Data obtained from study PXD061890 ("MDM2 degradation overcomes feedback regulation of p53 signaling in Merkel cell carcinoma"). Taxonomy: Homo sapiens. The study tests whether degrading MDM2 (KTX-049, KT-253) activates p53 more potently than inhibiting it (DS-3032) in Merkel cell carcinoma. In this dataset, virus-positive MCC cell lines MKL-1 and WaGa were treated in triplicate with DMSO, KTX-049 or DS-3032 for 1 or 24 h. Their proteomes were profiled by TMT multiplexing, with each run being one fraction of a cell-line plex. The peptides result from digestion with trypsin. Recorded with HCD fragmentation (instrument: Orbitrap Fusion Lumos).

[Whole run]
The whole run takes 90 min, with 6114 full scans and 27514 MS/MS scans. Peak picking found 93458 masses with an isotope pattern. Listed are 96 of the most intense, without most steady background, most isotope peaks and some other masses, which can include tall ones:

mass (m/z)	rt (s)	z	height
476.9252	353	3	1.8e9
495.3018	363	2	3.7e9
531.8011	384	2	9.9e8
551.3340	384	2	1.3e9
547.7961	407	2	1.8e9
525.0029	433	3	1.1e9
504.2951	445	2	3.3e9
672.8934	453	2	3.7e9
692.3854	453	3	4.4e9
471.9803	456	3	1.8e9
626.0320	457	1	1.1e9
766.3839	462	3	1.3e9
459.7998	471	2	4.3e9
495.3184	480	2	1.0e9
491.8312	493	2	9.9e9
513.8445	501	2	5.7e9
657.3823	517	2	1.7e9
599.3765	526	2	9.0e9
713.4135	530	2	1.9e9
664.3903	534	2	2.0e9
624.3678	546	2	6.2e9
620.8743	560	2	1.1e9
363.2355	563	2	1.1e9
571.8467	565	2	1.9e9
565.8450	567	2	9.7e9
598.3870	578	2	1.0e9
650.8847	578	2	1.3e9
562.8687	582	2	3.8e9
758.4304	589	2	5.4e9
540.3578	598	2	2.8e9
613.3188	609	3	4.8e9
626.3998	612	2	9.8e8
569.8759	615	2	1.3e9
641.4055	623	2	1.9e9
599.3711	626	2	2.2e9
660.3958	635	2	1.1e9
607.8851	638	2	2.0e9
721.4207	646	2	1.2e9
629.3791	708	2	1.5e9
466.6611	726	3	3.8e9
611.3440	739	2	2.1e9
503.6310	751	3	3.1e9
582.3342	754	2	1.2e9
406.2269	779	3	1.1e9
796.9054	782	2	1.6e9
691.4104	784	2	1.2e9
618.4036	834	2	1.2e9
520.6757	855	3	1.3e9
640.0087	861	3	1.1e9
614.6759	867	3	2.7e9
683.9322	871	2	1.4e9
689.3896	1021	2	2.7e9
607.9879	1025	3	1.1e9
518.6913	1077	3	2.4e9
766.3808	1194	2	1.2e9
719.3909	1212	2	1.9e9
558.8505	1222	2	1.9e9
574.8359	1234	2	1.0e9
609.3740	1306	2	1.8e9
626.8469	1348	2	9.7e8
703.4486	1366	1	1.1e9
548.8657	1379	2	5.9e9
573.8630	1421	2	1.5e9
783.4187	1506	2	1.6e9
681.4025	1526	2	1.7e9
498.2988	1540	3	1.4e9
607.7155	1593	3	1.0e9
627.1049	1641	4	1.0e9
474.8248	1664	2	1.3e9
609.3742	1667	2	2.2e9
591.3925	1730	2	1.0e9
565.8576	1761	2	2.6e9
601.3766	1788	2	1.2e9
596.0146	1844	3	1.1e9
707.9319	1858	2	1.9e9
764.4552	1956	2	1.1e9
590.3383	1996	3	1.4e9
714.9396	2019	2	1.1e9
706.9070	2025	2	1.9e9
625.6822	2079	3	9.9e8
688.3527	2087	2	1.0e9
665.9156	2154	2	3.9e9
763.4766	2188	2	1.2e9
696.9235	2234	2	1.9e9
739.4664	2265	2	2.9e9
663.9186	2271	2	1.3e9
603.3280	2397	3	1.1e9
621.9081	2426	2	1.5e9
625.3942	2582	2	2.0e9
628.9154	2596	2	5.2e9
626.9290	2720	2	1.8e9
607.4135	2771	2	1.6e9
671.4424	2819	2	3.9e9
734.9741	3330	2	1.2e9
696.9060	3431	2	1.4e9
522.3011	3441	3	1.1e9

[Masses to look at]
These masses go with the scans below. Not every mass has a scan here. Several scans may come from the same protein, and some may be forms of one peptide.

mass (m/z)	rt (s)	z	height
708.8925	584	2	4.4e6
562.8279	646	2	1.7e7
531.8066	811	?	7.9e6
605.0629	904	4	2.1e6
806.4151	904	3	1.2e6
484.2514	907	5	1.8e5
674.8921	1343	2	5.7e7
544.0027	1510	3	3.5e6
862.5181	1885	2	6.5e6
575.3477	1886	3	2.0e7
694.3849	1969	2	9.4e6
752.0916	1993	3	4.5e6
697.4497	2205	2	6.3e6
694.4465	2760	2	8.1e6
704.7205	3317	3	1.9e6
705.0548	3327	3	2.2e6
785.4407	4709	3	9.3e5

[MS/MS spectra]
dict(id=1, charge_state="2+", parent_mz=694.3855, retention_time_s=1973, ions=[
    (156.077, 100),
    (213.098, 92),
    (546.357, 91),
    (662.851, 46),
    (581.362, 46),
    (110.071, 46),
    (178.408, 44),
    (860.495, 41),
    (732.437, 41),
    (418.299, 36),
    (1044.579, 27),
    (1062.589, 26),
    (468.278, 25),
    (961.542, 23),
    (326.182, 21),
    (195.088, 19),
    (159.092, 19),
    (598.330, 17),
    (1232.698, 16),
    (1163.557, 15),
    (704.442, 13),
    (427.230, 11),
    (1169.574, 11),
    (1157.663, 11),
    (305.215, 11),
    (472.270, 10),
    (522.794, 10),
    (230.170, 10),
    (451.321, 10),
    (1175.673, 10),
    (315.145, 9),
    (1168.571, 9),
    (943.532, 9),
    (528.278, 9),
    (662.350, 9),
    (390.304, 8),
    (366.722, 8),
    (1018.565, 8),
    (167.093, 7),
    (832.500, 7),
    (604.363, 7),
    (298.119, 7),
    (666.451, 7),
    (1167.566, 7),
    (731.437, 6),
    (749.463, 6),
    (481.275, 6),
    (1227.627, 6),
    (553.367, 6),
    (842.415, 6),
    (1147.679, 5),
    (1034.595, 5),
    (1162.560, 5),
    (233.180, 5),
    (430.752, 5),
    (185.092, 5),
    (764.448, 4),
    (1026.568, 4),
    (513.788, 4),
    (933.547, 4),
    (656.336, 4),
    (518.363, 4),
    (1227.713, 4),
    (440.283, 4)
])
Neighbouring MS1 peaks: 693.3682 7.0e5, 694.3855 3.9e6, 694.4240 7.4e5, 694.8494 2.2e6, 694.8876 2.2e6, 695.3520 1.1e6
Suggested sequence: [+304.2071]-LQWQTTLGH
How sure: 99%
From: Cullin-4A (CUL4A, Q13619)
Fragment annotation:
imm. H 110.071
y1 156.077
imm. W 159.092
y2-H2O 195.088
y2 213.098
intact tag 305.215
int. QW 315.145
y3 326.182
a1 390.304
b1 418.299
y4 427.230
a2 518.363
y5 528.278
b2 546.357
y6 656.336
a3 704.442
b3 732.437
a4 832.500
y7 842.415
b4 860.495
a5 933.547
b5-H2O 943.532
b5 961.542
a6 1034.595
b6-H2O 1044.579
b6 1062.589
a7 1147.679
b7-H2O 1157.663
b7 1175.673
b8 1232.698

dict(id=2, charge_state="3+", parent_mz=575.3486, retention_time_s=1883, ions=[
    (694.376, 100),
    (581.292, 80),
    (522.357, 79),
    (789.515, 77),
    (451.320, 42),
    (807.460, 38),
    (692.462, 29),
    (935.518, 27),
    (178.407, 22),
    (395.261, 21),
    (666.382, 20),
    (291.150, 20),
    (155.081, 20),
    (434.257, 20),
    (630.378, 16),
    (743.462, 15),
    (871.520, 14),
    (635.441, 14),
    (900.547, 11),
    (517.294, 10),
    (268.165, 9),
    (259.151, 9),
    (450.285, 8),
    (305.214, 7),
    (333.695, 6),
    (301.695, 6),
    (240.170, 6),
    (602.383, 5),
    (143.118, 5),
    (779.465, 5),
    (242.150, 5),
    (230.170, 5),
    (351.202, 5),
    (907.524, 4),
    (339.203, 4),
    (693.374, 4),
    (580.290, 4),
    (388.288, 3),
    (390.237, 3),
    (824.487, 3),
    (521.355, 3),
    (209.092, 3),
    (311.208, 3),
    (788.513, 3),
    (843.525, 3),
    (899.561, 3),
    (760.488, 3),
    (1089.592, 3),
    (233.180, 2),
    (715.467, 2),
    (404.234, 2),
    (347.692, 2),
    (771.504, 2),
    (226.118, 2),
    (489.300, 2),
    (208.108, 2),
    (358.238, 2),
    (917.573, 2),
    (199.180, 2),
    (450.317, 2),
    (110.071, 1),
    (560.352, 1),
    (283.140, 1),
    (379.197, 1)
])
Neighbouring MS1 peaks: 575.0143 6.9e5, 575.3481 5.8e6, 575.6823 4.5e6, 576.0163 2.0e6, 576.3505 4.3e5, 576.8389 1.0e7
Suggested sequence: [+304.2071]-EM[+15.9949]IIQPGIAK[+304.2071]
How sure: 99%
From: TBC1 domain family member 13 (TBC1D13, Q9NVG8)
Fragment annotation:
int. PG 155.081
int. QP 226.118
int. IQ 242.150
int. PGI 268.165
int. QPG 283.140
intact tag 305.214
int. IQP 339.203
y5++ 395.261
b1 434.257
y1 451.320
b2-CH4SO 517.294
y2 522.357
b2 581.292
b3-CH4SO 630.378
y3 635.441
a3 666.382
y4 692.462
b3 694.376
b4-CH4SO 743.462
a4 779.465
y5 789.515
b4 807.460
b5-CH4SO 871.520
y6-NH3 900.547
a5 907.524
y6 917.573
b5 935.518
b7 1089.592

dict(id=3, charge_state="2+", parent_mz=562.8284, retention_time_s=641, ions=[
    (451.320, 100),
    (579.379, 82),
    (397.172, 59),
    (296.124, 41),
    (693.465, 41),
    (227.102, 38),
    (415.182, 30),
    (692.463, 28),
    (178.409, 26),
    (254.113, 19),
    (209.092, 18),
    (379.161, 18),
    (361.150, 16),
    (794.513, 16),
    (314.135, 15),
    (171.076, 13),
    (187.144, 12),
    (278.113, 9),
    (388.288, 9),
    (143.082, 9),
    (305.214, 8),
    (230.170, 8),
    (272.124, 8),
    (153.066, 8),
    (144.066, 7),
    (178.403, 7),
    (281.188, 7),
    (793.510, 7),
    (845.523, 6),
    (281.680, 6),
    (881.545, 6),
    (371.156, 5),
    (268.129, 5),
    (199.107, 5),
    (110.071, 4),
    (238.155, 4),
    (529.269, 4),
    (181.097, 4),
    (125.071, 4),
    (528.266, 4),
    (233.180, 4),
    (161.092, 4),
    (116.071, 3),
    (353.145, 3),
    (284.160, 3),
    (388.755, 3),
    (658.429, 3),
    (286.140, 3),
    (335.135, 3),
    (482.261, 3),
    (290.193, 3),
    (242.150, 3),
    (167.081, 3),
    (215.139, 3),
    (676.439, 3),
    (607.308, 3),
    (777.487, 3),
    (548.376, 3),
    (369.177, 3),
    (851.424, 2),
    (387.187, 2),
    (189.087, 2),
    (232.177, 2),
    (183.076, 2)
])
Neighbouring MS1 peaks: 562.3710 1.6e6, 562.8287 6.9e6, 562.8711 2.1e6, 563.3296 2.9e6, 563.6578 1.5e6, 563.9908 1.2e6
Suggested sequence: [+42.0106]-TTSTLQK[+304.2071]
How sure: 99%
From: Vacuolar protein sorting-associated protein 4A (VPS4A, Q9UN37)
Fragment annotation:
a1 116.071
b1 144.066
int. TS-CO 161.092
int. TS-H2O 171.076
int. TL-CO 187.144
int. TS 189.087
int. TL 215.139
b2-H2O 227.102
int. LQ 242.150
intact tag 305.214
b3-H2O 314.135
b4-H2O 415.182
y1 451.320
b5-H2O 528.266
y2 579.379
y3 692.463
y4 793.510

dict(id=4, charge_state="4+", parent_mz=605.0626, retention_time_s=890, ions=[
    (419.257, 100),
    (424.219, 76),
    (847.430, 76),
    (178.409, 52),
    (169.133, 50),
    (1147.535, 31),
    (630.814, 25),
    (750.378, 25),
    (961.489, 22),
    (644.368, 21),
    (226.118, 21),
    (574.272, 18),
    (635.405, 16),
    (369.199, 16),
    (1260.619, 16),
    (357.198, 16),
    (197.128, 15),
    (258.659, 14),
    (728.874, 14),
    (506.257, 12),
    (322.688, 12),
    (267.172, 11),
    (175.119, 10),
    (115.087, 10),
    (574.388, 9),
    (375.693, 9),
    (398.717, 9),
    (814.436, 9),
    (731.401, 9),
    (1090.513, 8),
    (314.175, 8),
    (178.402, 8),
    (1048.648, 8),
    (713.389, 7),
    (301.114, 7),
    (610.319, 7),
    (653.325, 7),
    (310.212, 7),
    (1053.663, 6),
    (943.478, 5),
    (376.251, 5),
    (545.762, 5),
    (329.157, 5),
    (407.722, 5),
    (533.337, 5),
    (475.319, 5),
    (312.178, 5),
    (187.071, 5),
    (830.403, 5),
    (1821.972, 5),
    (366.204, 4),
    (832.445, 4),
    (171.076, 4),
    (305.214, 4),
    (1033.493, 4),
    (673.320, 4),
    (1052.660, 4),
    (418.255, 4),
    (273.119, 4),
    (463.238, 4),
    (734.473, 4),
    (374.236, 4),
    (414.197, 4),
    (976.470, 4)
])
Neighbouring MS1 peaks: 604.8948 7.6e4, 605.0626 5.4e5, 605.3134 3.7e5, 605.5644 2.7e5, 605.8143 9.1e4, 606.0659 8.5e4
Suggested sequence: [+304.2071]-NPQSTEPVLGGGEPPFHGHR
How sure: 99%
From: Haloacid dehalogenase-like hydrolase domain-containing 5 (HDHD5, Q9BXW7)
Fragment annotation:
int. PV-CO 169.133
y1 175.119
int. GE 187.071
int. PV 197.128
int. PQ 226.118
int. GGGE 301.114
intact tag 305.214
int. PVL 310.212
y2 312.178
y3 369.199
y6++ 375.693
int. PQST 414.197
b1 419.257
y7++ 424.219
y4 506.257
y10++ 545.762
y11++ 574.272
y12++ 630.814
b3 644.368
y5 653.325
int. PPFHGH 673.320
b4-H2O 713.389
y14++ 728.874
b4 731.401
y6 750.378
b5-H2O 814.436
y7-NH3 830.403
b5 832.445
y7 847.430
b6-H2O 943.478
b6 961.489
y8 976.470
y9 1033.493
y10 1090.513
y11 1147.535
y12 1260.619

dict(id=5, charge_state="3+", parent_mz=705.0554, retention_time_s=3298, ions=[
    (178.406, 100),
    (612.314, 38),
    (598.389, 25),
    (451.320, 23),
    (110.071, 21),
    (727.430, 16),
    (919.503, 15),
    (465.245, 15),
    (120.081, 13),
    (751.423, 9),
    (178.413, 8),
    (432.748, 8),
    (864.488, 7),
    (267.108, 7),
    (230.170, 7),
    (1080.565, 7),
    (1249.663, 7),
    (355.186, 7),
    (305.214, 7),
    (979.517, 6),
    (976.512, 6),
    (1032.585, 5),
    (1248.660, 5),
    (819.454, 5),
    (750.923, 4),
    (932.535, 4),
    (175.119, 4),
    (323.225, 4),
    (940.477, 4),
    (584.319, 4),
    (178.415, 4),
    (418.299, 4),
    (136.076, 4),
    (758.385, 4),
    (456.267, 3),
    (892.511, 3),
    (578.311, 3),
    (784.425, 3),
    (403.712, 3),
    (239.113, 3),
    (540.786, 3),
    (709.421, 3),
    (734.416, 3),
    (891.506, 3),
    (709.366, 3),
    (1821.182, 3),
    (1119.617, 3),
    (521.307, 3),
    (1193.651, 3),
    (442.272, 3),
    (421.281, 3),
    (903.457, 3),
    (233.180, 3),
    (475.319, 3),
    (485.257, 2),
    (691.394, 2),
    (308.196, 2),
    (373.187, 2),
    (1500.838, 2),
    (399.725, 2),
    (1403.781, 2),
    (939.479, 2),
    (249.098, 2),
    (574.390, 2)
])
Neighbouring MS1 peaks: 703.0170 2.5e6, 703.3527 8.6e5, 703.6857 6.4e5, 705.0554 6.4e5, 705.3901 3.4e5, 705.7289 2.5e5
Suggested sequence: [+304.2071]-C[+57.0215]FPPLISEHEFK[+304.2071] picked at isotope +1
How sure: 99%
From: Scm-like with four MBT domains protein 1 (SFMBT1, Q9UHJ3)
Fragment annotation:
imm. H 110.071
imm. F 120.081
int. EH-CO 239.113
int. EH-H2O 249.098
int. EH 267.108
intact tag 305.214
int. PPL 308.196
int. PPLI 421.281
y4++ 432.748
y1 451.320
b1 465.245
y6++ 540.786
a2 584.319
y2 598.389
b2 612.314
b3 709.366
y3-H2O 709.421
y3 727.430
y10++ 750.923
y10++ iso1 751.423
y4 864.488
a5 891.506
a5 iso1 892.511
b5 919.503
y5-NH3 976.512
b6 1032.585
y6 1080.565
b7 1119.617
y7 1193.651
b8 1248.660
b8 iso1 1249.663
y9 1403.781
y10 1500.838

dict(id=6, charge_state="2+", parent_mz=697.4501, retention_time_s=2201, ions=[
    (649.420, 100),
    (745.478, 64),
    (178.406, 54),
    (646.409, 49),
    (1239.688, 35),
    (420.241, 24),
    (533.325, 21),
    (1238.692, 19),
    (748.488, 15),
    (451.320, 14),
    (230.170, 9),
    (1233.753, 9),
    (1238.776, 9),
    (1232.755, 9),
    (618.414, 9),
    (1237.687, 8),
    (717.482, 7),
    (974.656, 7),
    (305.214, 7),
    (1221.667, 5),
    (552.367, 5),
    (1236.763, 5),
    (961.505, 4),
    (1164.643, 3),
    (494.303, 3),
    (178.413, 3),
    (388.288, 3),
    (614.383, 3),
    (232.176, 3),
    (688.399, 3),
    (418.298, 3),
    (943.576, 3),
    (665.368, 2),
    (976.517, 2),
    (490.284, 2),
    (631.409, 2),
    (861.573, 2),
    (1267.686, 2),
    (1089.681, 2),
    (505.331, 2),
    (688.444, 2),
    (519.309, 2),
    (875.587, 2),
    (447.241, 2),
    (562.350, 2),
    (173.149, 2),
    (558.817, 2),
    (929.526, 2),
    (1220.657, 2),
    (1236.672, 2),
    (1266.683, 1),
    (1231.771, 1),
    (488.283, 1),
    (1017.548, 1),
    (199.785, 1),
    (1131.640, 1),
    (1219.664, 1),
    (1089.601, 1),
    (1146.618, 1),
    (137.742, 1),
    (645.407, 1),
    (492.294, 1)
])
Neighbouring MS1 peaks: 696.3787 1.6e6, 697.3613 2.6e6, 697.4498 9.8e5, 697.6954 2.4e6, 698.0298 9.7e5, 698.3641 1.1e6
Suggested sequence: [+304.2071]-VELVPTK[+304.2071]
How sure: 90%
From: Tyrosine-protein phosphatase non-receptor type 21 (PTPN21, Q16825)
Fragment annotation:
intact tag 305.214
y1 451.320
a2 505.331
b2 533.325
y2 552.367
a3 618.414
y3-H2O 631.409
b3 646.409
y3 649.420
p-H2O++ 688.444
a4 717.482
b4 745.478
y4 748.488
y5 861.573
b6 943.576

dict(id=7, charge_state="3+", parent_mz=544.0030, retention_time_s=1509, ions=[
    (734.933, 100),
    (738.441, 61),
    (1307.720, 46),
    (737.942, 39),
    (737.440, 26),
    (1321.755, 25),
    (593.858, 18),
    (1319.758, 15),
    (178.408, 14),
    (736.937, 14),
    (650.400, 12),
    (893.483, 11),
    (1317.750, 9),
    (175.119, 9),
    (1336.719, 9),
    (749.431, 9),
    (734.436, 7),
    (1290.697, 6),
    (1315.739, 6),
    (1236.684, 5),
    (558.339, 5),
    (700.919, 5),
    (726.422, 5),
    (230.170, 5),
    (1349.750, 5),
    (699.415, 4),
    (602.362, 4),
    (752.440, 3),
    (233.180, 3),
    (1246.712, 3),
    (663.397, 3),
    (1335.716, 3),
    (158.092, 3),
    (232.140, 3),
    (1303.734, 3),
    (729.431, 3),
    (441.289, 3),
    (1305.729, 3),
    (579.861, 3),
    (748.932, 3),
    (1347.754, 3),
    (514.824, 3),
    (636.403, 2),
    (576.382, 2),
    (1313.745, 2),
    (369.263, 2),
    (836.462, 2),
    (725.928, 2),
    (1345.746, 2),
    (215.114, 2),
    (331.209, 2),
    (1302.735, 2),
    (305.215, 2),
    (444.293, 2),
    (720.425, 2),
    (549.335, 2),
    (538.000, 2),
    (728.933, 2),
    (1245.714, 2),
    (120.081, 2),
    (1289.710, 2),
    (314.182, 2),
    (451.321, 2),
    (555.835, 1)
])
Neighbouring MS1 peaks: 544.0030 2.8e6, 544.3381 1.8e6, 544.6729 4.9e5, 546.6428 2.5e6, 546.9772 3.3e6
Suggested sequence: [+304.2071]-K[+304.2071]GSFSALVGR
How sure: 99%
From: Cullin-4A (CUL4A, Q13619)
Fragment annotation:
imm. F 120.081
y1-NH3 158.092
y1 175.119
y2-NH3 215.114
y2 232.140
intact tag 305.215
y3-NH3 314.182
y3 331.209
b1++ 369.263
b3++ 441.289
y4 444.293
b4++ 514.824
p-H2O+++ 538.000
b5-H2O++ 549.335
b5++ 558.339
b6++ 593.858
y6 602.362
b7++ 650.400
y7 749.431
y8 836.462
y9 893.483

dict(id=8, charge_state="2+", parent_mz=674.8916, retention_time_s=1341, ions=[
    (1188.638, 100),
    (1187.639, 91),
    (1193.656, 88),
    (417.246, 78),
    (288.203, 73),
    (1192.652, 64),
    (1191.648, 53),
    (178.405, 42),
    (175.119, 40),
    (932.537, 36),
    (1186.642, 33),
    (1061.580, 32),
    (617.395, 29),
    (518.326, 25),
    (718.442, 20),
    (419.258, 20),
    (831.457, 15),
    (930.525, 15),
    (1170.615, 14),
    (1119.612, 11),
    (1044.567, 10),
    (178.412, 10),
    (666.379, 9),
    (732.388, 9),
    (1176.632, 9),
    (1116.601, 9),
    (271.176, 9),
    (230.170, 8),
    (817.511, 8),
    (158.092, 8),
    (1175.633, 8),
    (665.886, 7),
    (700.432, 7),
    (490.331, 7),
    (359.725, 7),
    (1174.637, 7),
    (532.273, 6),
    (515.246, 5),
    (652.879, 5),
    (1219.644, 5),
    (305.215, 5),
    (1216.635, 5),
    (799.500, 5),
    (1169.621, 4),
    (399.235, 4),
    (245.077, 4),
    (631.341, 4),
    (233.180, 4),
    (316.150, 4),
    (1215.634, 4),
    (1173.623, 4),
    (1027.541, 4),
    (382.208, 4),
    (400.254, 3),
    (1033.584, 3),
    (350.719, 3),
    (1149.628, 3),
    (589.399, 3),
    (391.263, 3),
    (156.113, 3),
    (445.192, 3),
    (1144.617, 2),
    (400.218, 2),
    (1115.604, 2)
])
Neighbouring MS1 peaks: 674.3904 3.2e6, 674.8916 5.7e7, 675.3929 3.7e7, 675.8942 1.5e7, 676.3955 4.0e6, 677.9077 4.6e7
Suggested sequence: [+304.2071]-NVVTVDELR
How sure: 99%
From: Haloacid dehalogenase-like hydrolase domain-containing 5 (HDHD5, Q9BXW7)
Fragment annotation:
y1-NH3 158.092
y1 175.119
int. DE 245.077
y2-NH3 271.176
y2 288.203
intact tag 305.215
int. TVD 316.150
a1 391.263
y3-H2O 399.235
y3-NH3 400.218
y3 417.246
b1 419.258
int. TVDE 445.192
a2 490.331
y4-NH3 515.246
b2 518.326
y4 532.273
a3 589.399
b3 617.395
y5 631.341
p-H2O++ 665.886
p-NH3++ 666.379
b4-H2O 700.432
b4 718.442
y6 732.388
b5-H2O 799.500
b5 817.511
y7 831.457
y8 930.525
b6 932.537
a7 1033.584
b7 1061.580

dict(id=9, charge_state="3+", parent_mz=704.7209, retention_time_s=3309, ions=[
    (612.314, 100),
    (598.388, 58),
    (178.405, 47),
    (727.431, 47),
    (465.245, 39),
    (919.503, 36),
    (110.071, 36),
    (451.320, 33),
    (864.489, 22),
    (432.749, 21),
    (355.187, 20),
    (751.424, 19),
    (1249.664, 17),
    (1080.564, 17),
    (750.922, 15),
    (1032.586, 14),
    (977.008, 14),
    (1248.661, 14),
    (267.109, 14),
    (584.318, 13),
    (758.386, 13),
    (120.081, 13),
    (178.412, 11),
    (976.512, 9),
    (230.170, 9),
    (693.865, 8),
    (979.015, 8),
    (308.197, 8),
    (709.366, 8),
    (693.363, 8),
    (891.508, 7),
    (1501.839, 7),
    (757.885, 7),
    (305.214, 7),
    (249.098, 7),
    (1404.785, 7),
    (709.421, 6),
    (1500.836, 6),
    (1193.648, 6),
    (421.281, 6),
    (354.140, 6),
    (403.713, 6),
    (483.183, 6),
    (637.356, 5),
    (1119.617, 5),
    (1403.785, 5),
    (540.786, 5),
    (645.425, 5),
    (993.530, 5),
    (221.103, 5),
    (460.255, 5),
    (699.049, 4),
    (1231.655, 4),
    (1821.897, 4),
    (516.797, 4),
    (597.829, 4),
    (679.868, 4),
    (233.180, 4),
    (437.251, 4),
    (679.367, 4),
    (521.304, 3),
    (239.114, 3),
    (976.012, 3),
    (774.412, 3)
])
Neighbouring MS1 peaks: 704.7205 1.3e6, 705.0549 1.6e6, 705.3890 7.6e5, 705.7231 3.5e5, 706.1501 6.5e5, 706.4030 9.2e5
Suggested sequence: [+304.2071]-C[+57.0215]FPPLISEHEFK[+304.2071]
How sure: 99%
From: Scm-like with four MBT domains protein 1 (SFMBT1, Q9UHJ3)
Fragment annotation:
imm. H 110.071
imm. F 120.081
int. EH-CO 239.114
int. EH-H2O 249.098
int. EH 267.109
intact tag 305.214
int. PPL 308.197
int. SEH 354.140
int. PPLI 421.281
y4++ 432.749
a1 437.251
y1 451.320
b1 465.245
int. SEHE 483.183
y6++ 540.786
a2 584.318
y2 598.388
b2 612.314
int. PPLISE 637.356
b9++ 693.363
b9++ iso1 693.865
p-NH3+++ 699.049
b3 709.366
y3-H2O 709.421
y3 727.431
y10++ 750.922
y10++ iso1 751.424
b10++ 757.885
b10++ iso1 758.386
y4 864.489
a5 891.508
b5 919.503
y5-NH3 976.512
y5 993.530
b6 1032.586
y6 1080.564
b7 1119.617
y7 1193.648
b8 1248.661
b8 iso1 1249.664
y9 1403.785
y9 iso1 1404.785
y10 1500.836
y10 iso1 1501.839

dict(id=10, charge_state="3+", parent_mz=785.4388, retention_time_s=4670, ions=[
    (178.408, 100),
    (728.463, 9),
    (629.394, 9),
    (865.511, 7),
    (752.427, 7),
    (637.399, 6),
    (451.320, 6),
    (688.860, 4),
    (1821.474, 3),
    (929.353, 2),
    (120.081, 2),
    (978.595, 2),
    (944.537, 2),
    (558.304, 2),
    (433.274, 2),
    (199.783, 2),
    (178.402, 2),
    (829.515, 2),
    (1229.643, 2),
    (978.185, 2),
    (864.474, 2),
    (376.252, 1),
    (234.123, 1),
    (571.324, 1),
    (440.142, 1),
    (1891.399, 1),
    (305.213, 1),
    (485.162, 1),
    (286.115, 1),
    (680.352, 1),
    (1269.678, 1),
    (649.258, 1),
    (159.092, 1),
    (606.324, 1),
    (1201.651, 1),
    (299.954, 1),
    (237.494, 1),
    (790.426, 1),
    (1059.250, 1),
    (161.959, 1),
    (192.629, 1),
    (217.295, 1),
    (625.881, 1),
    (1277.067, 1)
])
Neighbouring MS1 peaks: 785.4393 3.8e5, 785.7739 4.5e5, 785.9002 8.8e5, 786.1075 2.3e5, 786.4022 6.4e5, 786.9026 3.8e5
Suggested sequence: [+304.2071]-AGPVVTDNGNFILDWK[+304.2071]
How sure: 99%
From: Ribose-5-phosphate isomerase (RPIA, P49247)
Fragment annotation:
imm. F 120.081
imm. W 159.092
int. NGN 286.115
intact tag 305.213
b1 376.252
b2 433.274
y1 451.320
b4 629.394
y2 637.399
b5 728.463
y3 752.427
b6 829.515
y4 865.511
b7 944.537
y5 978.595
a10 1201.651
b10 1229.643

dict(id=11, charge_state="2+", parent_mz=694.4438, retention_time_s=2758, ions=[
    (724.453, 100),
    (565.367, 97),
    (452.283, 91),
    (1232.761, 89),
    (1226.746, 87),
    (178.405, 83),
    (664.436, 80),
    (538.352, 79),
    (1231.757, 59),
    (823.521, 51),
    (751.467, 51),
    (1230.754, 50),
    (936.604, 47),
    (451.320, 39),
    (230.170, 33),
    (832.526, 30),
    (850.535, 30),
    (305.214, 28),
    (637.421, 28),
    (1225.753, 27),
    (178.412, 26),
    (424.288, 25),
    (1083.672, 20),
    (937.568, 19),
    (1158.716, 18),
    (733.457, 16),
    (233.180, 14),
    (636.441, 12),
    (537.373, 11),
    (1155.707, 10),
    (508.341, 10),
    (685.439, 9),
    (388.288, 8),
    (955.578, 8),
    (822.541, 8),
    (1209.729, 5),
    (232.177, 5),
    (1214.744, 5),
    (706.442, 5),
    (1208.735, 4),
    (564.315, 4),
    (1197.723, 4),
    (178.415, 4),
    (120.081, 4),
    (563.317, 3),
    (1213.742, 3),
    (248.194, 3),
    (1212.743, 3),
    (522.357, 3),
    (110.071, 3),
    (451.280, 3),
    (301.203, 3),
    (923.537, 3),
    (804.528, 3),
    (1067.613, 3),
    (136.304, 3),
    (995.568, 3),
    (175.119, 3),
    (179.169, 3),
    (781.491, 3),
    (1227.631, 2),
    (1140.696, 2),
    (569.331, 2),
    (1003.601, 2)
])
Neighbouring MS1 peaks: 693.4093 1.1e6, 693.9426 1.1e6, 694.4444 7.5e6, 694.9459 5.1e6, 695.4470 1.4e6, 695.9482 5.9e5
Suggested sequence: [+304.2071]-FLVSVSK[+304.2071]
How sure: 99%
From: Ubiquitin carboxyl-terminal hydrolase 19 (USP19, O94966)
Fragment annotation:
imm. F 120.081
intact tag 305.214
a1 424.288
y1 451.320
b1 452.283
a2 537.373
y2 538.352
b2 565.367
a3 636.441
y3 637.421
b3 664.436
p-H2O++ 685.439
y4-H2O 706.442
y4 724.453
b4-H2O 733.457
b4 751.467
a5 822.541
y5 823.521
b5-H2O 832.526
b5 850.535
y6 936.604
b6 937.568

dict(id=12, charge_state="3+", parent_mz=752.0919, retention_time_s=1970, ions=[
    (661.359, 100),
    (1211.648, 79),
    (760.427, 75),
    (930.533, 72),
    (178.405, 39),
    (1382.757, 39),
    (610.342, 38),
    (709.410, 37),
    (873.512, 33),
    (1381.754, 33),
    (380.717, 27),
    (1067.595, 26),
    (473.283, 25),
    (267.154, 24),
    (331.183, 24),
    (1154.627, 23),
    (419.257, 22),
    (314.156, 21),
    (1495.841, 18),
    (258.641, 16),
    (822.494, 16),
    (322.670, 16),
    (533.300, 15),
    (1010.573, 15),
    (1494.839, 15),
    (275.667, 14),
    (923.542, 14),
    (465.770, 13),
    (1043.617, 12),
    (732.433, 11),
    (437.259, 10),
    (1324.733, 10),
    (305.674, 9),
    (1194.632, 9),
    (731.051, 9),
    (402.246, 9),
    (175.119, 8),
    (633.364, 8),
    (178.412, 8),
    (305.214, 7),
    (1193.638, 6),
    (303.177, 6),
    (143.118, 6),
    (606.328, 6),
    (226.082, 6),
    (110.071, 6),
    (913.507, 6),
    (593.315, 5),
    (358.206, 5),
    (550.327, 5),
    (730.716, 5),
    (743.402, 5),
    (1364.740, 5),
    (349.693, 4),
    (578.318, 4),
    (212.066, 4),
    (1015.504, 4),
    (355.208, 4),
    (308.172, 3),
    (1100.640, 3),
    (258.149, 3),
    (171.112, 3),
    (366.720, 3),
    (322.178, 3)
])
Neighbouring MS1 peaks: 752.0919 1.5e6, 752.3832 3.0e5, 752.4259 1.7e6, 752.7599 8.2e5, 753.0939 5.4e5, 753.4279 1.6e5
Suggested sequence: [+304.2071]-NNQVLGIGSGSTIVHAVQR
How sure: 99%
From: Ribose-5-phosphate isomerase (RPIA, P49247)
Fragment annotation:
imm. H 110.071
int. LG-CO 143.118
int. LG 171.112
y1 175.119
y2 303.177
intact tag 305.214
y5++ 305.674
int. VHA 308.172
y6++ 355.208
y3 402.246
b1 419.257
y4 473.283
b2 533.300
y5-NH3 593.315
y12++ 606.328
y5 610.342
a3 633.364
b3 661.359
y6 709.410
a4 732.433
b4-NH3 743.402
b4 760.427
y7 822.494
b5 873.512
b6-NH3 913.507
y8 923.542
b6 930.533
y9 1010.573
b7 1043.617
y10 1067.595
b8 1100.640
y11 1154.627
y12-H2O 1193.638
y12-NH3 1194.632
y12 1211.648
y13 1324.733
y14-NH3 1364.740
y14 1381.754
y14 iso1 1382.757
y15 1494.839
y15 iso1 1495.841

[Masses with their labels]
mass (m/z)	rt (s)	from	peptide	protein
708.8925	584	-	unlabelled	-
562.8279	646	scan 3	[+42.0106]-TTSTLQK[+304.2071]	VPS4A
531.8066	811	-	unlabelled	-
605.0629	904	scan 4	[+304.2071]-NPQSTEPVLGGGEPPFHGHR	HDHD5
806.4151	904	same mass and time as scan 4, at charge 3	[+304.2071]-NPQSTEPVLGGGEPPFHGHR	HDHD5
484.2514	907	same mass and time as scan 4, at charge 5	[+304.2071]-NPQSTEPVLGGGEPPFHGHR	HDHD5
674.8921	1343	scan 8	[+304.2071]-NVVTVDELR	HDHD5
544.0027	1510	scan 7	[+304.2071]-K[+304.2071]GSFSALVGR	CUL4A
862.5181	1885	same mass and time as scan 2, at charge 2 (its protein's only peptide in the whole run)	[+304.2071]-EM[+15.9949]IIQPGIAK[+304.2071]	TBC1D13 (rests on one peptide)
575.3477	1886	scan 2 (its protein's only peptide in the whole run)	[+304.2071]-EM[+15.9949]IIQPGIAK[+304.2071]	TBC1D13 (rests on one peptide)
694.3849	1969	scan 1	[+304.2071]-LQWQTTLGH	CUL4A
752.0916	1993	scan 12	[+304.2071]-NNQVLGIGSGSTIVHAVQR	RPIA
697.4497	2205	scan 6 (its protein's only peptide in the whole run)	[+304.2071]-VELVPTK[+304.2071]	PTPN21 (rests on one peptide)
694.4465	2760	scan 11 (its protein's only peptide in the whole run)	[+304.2071]-FLVSVSK[+304.2071]	USP19 (rests on one peptide)
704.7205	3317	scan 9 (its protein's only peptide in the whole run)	[+304.2071]-C[+57.0215]FPPLISEHEFK[+304.2071]	SFMBT1 (rests on one peptide)
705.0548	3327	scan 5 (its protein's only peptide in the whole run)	[+304.2071]-C[+57.0215]FPPLISEHEFK[+304.2071] picked at isotope +1	SFMBT1 (rests on one peptide)
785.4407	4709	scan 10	[+304.2071]-AGPVVTDNGNFILDWK[+304.2071]	RPIA

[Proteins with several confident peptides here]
- Scans 1 and 7: 2 peptides of Cullin-4A (CUL4A, Q13619). These scans cover residues 8-17 and 567-575 of its 759 residues.
- Scans 4 and 8: 2 peptides of Haloacid dehalogenase-like hydrolase domain-containing 5 (HDHD5, Q9BXW7). These scans cover residues 153-161 and 370-389 of its 423 residues.
- Scans 10 and 12: 2 peptides of Ribose-5-phosphate isomerase (RPIA, P49247). These scans cover residues 96-114 and 246-261 of its 311 residues.